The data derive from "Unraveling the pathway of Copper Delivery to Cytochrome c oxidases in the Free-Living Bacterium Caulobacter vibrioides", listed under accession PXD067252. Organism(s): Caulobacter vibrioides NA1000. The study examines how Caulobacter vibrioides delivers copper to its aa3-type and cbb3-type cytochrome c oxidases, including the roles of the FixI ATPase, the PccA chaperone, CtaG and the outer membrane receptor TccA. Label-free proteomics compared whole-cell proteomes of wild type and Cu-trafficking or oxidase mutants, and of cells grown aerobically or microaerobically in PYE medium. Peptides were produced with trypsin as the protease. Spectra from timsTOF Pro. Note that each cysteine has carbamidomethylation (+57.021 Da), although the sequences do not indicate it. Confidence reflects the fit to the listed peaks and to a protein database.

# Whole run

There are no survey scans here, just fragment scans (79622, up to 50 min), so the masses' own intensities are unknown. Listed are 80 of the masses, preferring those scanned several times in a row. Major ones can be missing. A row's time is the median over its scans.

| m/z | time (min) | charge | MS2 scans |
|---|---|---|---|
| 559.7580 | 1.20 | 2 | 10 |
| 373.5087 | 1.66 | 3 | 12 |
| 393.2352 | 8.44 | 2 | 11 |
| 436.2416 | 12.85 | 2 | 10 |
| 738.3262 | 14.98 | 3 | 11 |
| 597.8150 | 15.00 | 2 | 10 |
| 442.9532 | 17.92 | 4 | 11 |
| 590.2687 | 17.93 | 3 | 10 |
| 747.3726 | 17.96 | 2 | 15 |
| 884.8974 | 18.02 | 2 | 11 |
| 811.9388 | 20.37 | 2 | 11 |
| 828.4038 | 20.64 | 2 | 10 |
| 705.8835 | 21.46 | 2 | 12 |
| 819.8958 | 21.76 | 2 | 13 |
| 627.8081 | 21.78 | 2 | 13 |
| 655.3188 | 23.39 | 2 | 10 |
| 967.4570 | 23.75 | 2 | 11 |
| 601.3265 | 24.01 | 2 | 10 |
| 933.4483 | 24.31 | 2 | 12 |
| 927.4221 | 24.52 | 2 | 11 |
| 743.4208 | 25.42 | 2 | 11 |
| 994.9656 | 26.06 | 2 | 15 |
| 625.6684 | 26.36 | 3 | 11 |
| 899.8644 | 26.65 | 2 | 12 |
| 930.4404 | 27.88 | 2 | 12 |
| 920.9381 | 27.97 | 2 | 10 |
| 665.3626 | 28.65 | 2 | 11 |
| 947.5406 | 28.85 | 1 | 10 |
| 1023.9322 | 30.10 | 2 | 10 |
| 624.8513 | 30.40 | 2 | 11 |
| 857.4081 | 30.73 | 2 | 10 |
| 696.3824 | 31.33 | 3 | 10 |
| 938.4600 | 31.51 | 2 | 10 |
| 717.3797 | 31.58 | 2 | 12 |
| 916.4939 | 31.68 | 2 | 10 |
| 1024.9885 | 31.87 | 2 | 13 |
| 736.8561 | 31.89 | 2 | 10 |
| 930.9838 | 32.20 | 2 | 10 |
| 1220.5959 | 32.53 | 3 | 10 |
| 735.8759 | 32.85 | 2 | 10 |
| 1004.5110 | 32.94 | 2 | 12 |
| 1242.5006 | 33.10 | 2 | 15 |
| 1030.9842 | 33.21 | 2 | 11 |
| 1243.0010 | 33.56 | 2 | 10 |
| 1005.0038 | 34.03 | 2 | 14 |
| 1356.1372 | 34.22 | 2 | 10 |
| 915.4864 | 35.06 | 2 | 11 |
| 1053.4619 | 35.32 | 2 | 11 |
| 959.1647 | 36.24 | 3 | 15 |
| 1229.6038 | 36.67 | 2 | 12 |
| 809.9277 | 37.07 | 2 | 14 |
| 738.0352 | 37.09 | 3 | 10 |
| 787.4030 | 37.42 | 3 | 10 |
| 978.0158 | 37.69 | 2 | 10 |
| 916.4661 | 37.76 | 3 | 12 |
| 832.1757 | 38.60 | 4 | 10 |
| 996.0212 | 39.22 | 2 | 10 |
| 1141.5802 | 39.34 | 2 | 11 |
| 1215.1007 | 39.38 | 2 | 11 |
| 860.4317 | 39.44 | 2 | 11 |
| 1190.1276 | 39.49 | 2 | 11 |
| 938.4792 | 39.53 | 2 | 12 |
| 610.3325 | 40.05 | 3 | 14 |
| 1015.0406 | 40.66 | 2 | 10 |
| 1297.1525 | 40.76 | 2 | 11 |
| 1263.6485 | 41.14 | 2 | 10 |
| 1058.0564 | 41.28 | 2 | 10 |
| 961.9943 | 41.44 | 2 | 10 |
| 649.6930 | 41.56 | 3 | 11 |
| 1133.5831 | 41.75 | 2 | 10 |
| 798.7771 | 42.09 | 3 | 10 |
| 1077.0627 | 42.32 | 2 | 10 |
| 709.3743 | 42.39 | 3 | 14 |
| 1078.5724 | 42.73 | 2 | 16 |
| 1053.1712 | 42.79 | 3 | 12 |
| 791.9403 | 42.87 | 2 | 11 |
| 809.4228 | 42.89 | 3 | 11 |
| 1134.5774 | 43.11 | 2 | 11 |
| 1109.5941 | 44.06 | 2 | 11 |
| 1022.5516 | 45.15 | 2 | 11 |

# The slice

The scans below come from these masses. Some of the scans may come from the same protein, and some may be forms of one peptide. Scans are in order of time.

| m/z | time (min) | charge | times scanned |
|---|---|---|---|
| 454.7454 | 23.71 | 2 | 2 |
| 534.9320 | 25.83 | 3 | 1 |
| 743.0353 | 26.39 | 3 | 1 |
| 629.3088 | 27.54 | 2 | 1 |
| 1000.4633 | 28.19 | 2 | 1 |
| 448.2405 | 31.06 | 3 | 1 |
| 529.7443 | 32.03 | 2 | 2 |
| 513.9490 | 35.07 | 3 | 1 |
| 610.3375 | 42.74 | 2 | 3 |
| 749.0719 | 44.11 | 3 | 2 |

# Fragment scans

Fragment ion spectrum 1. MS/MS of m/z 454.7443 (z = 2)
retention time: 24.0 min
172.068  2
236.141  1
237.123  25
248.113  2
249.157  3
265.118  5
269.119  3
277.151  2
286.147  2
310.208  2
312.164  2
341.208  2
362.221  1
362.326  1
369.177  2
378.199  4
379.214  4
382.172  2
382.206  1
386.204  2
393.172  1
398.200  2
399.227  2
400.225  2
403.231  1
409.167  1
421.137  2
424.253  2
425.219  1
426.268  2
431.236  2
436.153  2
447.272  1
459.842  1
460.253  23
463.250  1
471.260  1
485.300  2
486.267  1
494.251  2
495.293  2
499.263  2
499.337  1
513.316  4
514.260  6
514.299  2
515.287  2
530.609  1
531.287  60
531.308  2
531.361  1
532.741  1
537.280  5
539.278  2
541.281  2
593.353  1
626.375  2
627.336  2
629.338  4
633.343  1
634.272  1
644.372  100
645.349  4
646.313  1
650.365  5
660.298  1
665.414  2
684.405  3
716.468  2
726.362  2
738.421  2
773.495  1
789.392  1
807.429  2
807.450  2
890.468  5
First choice: TYLAGVER (prob. 0.99)
Source protein: Guanine deaminase (CCNA_02699, A0A0H3CCV3)
Fragment annotation:
* 403.231 = y3
* 460.253 = y4
* 531.287 = y5
* 644.372 = y6
* 807.429 = y7
* 265.118 = b2
* 378.199 = b3
* 286.147 = y2-18
* 386.204 = y3-17
* 514.260 = y5-17
* 237.123 = a2

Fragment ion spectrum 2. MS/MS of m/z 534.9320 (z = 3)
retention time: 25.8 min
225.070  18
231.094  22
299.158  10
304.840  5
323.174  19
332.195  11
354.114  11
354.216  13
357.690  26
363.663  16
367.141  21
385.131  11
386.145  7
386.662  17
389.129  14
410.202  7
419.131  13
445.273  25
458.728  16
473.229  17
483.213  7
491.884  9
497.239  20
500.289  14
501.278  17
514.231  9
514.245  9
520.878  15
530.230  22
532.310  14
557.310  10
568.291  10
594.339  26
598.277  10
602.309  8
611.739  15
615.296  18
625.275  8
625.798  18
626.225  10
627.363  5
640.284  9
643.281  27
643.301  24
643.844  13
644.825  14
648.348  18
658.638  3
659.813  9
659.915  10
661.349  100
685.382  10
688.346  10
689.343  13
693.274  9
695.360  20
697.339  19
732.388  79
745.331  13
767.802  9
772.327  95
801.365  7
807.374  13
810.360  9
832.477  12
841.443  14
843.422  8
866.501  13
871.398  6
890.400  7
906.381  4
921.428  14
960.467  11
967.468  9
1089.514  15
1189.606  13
First choice: KAGPCEEVASELNAK (prob. 0.99)
Source protein: D-xylose 1-dehydrogenase (CCNA_03172, A0A0H3CCJ8)
Fragment annotation:
* 332.195 = y3
* 445.273 = y4
* 661.349 = y6
* 732.388 = y7
* 354.216 = b4
* 514.245 = b5
* 643.281 = b6
* 772.327 = b7
* 386.662 = b7(2+)
* 871.398 = b8
* 357.690 = y7-18(2+)
* 625.275 = b6-18
* 386.145 = internal-AGPC

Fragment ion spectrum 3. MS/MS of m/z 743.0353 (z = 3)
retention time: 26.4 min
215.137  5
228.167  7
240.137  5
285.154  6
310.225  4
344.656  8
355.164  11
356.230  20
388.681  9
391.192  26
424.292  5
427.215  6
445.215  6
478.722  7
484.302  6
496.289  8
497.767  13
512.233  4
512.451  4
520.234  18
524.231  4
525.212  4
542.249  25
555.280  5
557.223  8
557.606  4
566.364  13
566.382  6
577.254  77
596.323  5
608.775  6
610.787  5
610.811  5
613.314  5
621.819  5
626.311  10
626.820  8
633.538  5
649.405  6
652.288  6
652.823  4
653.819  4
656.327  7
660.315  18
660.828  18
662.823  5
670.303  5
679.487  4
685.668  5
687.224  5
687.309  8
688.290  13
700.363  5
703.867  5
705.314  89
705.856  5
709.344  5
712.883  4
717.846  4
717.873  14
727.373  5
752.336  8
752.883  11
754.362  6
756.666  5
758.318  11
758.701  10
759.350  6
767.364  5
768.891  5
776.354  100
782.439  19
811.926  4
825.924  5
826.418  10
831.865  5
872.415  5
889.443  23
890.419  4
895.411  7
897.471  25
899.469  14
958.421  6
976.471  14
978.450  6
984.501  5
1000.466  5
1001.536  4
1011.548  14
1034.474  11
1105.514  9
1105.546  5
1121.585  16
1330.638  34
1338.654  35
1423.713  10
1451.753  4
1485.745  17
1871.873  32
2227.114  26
First choice: VKQPLTDDPQESLAQGESER (prob. 0.99)
Source protein: Putative pyruvate, phosphate dikinase regulatory protein (CC_0001, Q9AC59)
Fragment annotation:
* 391.192 = y3
* 520.234 = y4
* 577.254 = y5
* 705.314 = y6
* 776.354 = y7
* 388.681 = y7(2+)
* 889.443 = y8
* 445.215 = y8(2+)
* 976.471 = y9
* 1105.514 = y10
* 1330.638 = y12
* 1871.873 = y17
* 1000.466 = y18(2+)
* 228.167 = b2
* 356.230 = b3
* 566.364 = b5
* 782.439 = b7
* 897.471 = b8
* 497.767 = b9(2+)
* 626.311 = b11(2+)
* 1338.654 = b12
* 1451.753 = b13
* 825.924 = b15(2+)
* 687.309 = y6-18
* 688.290 = y6-17
* 872.415 = y8-17
* 608.775 = y11-17(2+)
* 649.405 = b6-18
* 1105.546 = b10-17
* 660.828 = b12-18(2+)
* 717.846 = b13-17(2+)
* 752.883 = b14-18(2+)
* 215.137 = internal-LT
* 355.164 = internal-PQE
* 542.249 = internal-PLTDD
* 555.280 = internal-PQESL

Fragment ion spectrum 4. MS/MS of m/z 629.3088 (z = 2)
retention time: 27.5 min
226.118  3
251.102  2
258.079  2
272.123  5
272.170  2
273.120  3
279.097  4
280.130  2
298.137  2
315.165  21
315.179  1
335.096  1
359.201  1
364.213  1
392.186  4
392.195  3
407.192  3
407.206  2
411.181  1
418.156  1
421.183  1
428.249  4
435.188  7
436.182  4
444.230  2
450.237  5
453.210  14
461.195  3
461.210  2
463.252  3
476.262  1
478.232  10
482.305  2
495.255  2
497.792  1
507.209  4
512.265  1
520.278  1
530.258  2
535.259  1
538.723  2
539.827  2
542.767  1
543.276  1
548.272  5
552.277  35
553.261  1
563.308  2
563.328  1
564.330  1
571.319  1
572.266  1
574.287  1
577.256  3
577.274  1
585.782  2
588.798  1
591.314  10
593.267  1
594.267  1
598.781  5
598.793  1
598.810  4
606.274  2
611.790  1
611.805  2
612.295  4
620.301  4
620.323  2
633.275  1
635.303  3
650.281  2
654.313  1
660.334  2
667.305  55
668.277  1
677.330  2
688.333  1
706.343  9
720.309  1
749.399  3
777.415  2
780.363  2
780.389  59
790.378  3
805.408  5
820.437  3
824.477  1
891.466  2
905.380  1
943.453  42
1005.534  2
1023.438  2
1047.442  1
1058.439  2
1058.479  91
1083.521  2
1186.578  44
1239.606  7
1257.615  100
First choice: AKDYLDVYDR (prob. 0.99)
Source protein: Guanine deaminase (CCNA_02699, A0A0H3CCV3)
Fragment annotation:
* 453.210 = y3
* 552.277 = y4
* 667.305 = y5
* 780.389 = y6
* 943.453 = y7
* 1058.479 = y8
* 1186.578 = y9
* 315.165 = b3
* 478.232 = b4
* 591.314 = b5
* 706.343 = b6
* 805.408 = b7
* 273.120 = y2-17
* 436.182 = y3-17
* 650.281 = y5-17
* 298.137 = b3-17
* 574.287 = b5-17
* 688.333 = b6-18
* 450.237 = a4
* 777.415 = a7
* 620.301 = p-18(2+)
* 1257.615 = p
* 251.102 = internal-DY-28
* 279.097 = internal-DY
* 407.192 = internal-KDY
* 507.209 = internal-DYLD
* 520.278 = internal-KDYL

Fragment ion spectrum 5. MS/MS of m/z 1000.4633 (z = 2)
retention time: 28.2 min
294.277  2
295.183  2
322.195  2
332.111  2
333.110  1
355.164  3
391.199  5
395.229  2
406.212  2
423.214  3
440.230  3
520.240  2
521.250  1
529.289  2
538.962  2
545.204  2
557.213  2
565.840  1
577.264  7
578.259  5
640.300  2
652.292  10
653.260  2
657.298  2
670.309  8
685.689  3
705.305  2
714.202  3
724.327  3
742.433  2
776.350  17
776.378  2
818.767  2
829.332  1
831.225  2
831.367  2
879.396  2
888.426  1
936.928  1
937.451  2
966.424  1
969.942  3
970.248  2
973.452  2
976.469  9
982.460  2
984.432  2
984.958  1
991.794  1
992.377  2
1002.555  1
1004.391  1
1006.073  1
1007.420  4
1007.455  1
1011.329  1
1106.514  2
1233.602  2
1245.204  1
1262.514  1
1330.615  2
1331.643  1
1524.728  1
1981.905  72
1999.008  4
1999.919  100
Against scan 3, the neutral mass is about 227.17 Da lighter. Recurring here: scan 3's y3, y4, y5, y6, y7, y9 and y12. Shifted by that mass: scan 3's b8 to 670.309 (b6 here).
First choice: QPLTDDPQESLAQGESER (prob. 0.90)
Source protein: Putative pyruvate, phosphate dikinase regulatory protein (CC_0001, Q9AC59)
Fragment annotation:
* 391.199 = y3
* 520.240 = y4
* 577.264 = y5
* 705.305 = y6
* 776.350 = y7
* 976.469 = y9
* 1330.615 = y12
* 831.367 = y15(2+)
* 670.309 = b6
* 657.298 = y12-17(2+)
* 879.396 = y16-17(2+)
* 652.292 = b6-18
* 1007.420 = b9-17
* 1999.919 = p
* 332.111 = internal-TDD
* 355.164 = internal-PQE

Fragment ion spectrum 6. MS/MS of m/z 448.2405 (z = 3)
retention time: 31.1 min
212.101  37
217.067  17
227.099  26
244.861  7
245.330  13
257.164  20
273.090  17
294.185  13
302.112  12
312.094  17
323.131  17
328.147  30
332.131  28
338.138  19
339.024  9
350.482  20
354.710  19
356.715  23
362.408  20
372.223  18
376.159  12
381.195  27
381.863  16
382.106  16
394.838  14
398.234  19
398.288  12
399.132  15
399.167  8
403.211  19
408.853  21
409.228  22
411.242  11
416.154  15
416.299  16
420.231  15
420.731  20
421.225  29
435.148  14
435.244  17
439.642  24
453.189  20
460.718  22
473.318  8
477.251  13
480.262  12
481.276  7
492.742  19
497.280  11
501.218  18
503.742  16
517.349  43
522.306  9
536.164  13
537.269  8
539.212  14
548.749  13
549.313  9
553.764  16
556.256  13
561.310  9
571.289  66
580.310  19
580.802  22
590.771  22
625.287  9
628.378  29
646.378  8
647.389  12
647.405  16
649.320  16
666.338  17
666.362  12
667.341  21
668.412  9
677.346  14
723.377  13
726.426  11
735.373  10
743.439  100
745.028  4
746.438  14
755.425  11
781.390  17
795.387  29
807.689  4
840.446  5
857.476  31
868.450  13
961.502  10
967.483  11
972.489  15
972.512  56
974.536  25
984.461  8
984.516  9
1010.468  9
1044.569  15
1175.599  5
First choice: ALWDNPETLKR (prob. 0.99)
Source protein: D-xylose 1-dehydrogenase (CCNA_03172, A0A0H3CCJ8)
Fragment annotation:
* 416.299 = y3
* 517.349 = y4
* 646.378 = y5
* 743.439 = y6
* 372.223 = y6(2+)
* 857.476 = y7
* 972.512 = y8
* 398.288 = y3-18
* 628.378 = y5-18
* 726.426 = y6-17
* 840.446 = y7-17
* 420.731 = y7-17(2+)
* 571.289 = y9-17(2+)
* 328.147 = internal-PET
* 416.154 = internal-WDN

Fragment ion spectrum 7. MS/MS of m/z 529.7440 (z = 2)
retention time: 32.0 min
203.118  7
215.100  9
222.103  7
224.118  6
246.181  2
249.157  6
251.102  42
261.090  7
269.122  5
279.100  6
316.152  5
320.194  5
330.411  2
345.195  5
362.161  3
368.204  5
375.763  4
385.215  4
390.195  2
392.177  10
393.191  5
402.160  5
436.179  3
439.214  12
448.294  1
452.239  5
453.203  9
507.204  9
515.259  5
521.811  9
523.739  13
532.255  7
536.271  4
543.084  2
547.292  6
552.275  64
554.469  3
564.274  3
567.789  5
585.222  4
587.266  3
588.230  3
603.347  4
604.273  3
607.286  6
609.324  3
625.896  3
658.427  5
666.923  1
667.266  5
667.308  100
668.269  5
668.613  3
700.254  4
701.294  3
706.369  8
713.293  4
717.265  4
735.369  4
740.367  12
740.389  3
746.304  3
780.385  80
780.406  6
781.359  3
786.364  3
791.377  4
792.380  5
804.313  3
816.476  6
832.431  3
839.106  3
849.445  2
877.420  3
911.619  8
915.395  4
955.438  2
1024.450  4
Compared with scan 4, this peptide measures about 199.13 Da lighter. The peaks in common include scan 4's y3, y4, y5 and y6. Shifted by that mass: scan 4's b4 to 279.100 (b2 here), b5 to 392.177 (b3 here), b6 to 507.204 (b4 here).
First choice: DYLDVYDR (prob. 0.98)
Source protein: Guanine deaminase (CCNA_02699, A0A0H3CCV3)
Fragment annotation:
* 453.203 = y3
* 552.275 = y4
* 667.308 = y5
* 780.385 = y6
* 279.100 = b2
* 392.177 = b3
* 507.204 = b4
* 436.179 = y3-17
* 261.090 = b2-18
* 251.102 = a2
* 215.100 = internal-DV

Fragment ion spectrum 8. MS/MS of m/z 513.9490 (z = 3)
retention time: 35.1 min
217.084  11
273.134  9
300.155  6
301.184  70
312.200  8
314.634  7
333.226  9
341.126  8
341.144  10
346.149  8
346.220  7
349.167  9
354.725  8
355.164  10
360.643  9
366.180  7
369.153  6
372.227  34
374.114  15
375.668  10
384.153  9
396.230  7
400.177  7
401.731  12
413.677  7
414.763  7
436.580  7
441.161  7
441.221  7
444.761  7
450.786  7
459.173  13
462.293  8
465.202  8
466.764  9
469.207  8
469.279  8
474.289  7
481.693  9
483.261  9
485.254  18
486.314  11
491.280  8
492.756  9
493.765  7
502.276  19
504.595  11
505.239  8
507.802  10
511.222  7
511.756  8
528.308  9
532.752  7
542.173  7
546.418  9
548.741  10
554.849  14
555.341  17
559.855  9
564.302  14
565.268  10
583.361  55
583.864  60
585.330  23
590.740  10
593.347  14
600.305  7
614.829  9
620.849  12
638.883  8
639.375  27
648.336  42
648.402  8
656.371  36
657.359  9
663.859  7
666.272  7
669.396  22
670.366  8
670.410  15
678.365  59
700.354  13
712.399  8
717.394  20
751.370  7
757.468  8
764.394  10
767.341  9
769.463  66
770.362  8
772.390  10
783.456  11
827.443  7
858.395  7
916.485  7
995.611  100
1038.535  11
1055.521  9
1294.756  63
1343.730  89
First choice: ALDLDDKIGNLAPGK (prob. 0.99)
Source protein: Guanine deaminase (CCNA_02699, A0A0H3CCV3)
Fragment annotation:
* 301.184 = y3
* 372.227 = y4
* 656.371 = y7
* 769.463 = y8
* 564.302 = y11(2+)
* 620.849 = y12(2+)
* 678.365 = y13(2+)
* 300.155 = b3
* 1055.521 = b10

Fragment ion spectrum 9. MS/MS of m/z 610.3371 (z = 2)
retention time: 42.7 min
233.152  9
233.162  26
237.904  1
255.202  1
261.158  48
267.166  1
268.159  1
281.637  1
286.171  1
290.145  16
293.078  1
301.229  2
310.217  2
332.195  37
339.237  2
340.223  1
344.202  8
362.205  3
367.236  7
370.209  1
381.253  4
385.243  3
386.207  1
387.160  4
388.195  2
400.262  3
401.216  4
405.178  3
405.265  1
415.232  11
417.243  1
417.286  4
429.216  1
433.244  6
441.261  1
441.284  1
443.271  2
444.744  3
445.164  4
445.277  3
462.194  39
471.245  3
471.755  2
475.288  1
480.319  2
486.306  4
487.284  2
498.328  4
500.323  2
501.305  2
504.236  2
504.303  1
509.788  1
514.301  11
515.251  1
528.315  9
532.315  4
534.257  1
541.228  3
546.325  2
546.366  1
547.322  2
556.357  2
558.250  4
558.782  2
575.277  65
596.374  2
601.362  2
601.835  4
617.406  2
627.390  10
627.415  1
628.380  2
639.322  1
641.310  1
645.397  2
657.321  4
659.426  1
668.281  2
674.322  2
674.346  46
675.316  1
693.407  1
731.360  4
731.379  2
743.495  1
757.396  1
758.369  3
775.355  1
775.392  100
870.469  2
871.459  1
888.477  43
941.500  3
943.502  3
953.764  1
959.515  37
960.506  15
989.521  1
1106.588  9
First choice: LFALTVLGDDR (prob. 0.99)
Source protein: Guanine deaminase (CCNA_02699, A0A0H3CCV3)
Fragment annotation:
* 290.145 = y2
* 405.178 = y3
* 462.194 = y4
* 575.277 = y5
* 674.346 = y6
* 775.392 = y7
* 388.195 = y7(2+)
* 888.477 = y8
* 444.744 = y8(2+)
* 959.515 = y9
* 1106.588 = y10
* 261.158 = b2
* 332.195 = b3
* 445.277 = b4
* 546.325 = b5
* 645.397 = b6
* 387.160 = y3-18
* 445.164 = y4-17
* 558.250 = y5-17
* 657.321 = y6-17
* 757.396 = y7-18
* 758.369 = y7-17
* 870.469 = y8-18
* 871.459 = y8-17
* 941.500 = y9-18
* 471.755 = y9-17(2+)
* 528.315 = b5-18
* 627.390 = b6-18
* 233.162 = a2
* 417.286 = a4
* 601.835 = p-17(2+)
* 385.243 = internal-ALTV
* 433.244 = internal-FALT

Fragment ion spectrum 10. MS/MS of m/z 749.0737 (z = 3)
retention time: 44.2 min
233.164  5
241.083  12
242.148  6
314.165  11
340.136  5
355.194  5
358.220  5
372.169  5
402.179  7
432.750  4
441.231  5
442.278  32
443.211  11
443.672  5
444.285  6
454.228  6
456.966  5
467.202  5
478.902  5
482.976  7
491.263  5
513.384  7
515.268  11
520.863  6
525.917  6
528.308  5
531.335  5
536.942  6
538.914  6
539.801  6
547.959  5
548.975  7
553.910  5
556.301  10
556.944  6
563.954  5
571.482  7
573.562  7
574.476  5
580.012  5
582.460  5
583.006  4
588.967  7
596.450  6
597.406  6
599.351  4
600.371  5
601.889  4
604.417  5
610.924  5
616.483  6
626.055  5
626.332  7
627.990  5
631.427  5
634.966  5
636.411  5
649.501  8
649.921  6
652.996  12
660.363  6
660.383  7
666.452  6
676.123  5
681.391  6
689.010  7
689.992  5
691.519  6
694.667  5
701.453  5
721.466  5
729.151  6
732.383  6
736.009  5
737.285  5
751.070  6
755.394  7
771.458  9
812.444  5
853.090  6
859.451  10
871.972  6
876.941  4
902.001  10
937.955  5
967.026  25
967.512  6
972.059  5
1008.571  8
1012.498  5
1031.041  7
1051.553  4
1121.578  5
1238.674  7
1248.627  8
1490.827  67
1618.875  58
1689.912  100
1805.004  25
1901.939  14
First choice: ALEEIAGAPGVVMHTIVDPGLR (prob. 0.90)
Source protein: Putative pyruvate, phosphate dikinase regulatory protein (CC_0001, Q9AC59)
Fragment annotation:
* 442.278 = y4
* 1490.827 = y14
* 1618.875 = y16
* 1689.912 = y17
* 902.001 = y18(2+)
* 1031.041 = y20(2+)
* 443.211 = b4
* 556.301 = b5
* 755.394 = b8
* 1121.578 = y10-17
* 660.363 = y12-17(2+)
* 242.148 = internal-IAG

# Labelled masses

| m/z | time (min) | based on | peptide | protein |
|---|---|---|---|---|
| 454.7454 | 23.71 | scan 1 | TYLAGVER | Guanine deaminase (A0A0H3CCV3) |
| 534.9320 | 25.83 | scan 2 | KAGPCEEVASELNAK | D-xylose 1-dehydrogenase (A0A0H3CCJ8) |
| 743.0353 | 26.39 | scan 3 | VKQPLTDDPQESLAQGESER | CC_0001 |
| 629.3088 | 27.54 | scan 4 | AKDYLDVYDR | Guanine deaminase (A0A0H3CCV3) |
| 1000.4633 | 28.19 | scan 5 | QPLTDDPQESLAQGESER | CC_0001 |
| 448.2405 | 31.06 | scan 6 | ALWDNPETLKR | D-xylose 1-dehydrogenase (A0A0H3CCJ8) |
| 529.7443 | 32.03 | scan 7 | DYLDVYDR | Guanine deaminase (A0A0H3CCV3) |
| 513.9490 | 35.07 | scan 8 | ALDLDDKIGNLAPGK | Guanine deaminase (A0A0H3CCV3) |
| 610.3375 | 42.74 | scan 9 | LFALTVLGDDR | Guanine deaminase (A0A0H3CCV3) |
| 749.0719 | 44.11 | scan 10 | ALEEIAGAPGVVMHTIVDPGLR | CC_0001 |

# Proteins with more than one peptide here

- Scans 1, 4, 7, 8 and 9: 5 peptides of Guanine deaminase (CCNA_02699, A0A0H3CCV3). These scans cover residues 245-254, 360-374, 403-413 and 418-425 of its 428 residues.
- Scans 2 and 6: 2 peptides of D-xylose 1-dehydrogenase (CCNA_03172, A0A0H3CCJ8). These scans cover residues 41-55 and 200-210 of its 254 residues.
- Scans 3, 5 and 10: 3 peptides of Putative pyruvate, phosphate dikinase regulatory protein (CC_0001, Q9AC59). These scans cover residues 16-35 and 90-111 of its 315 residues.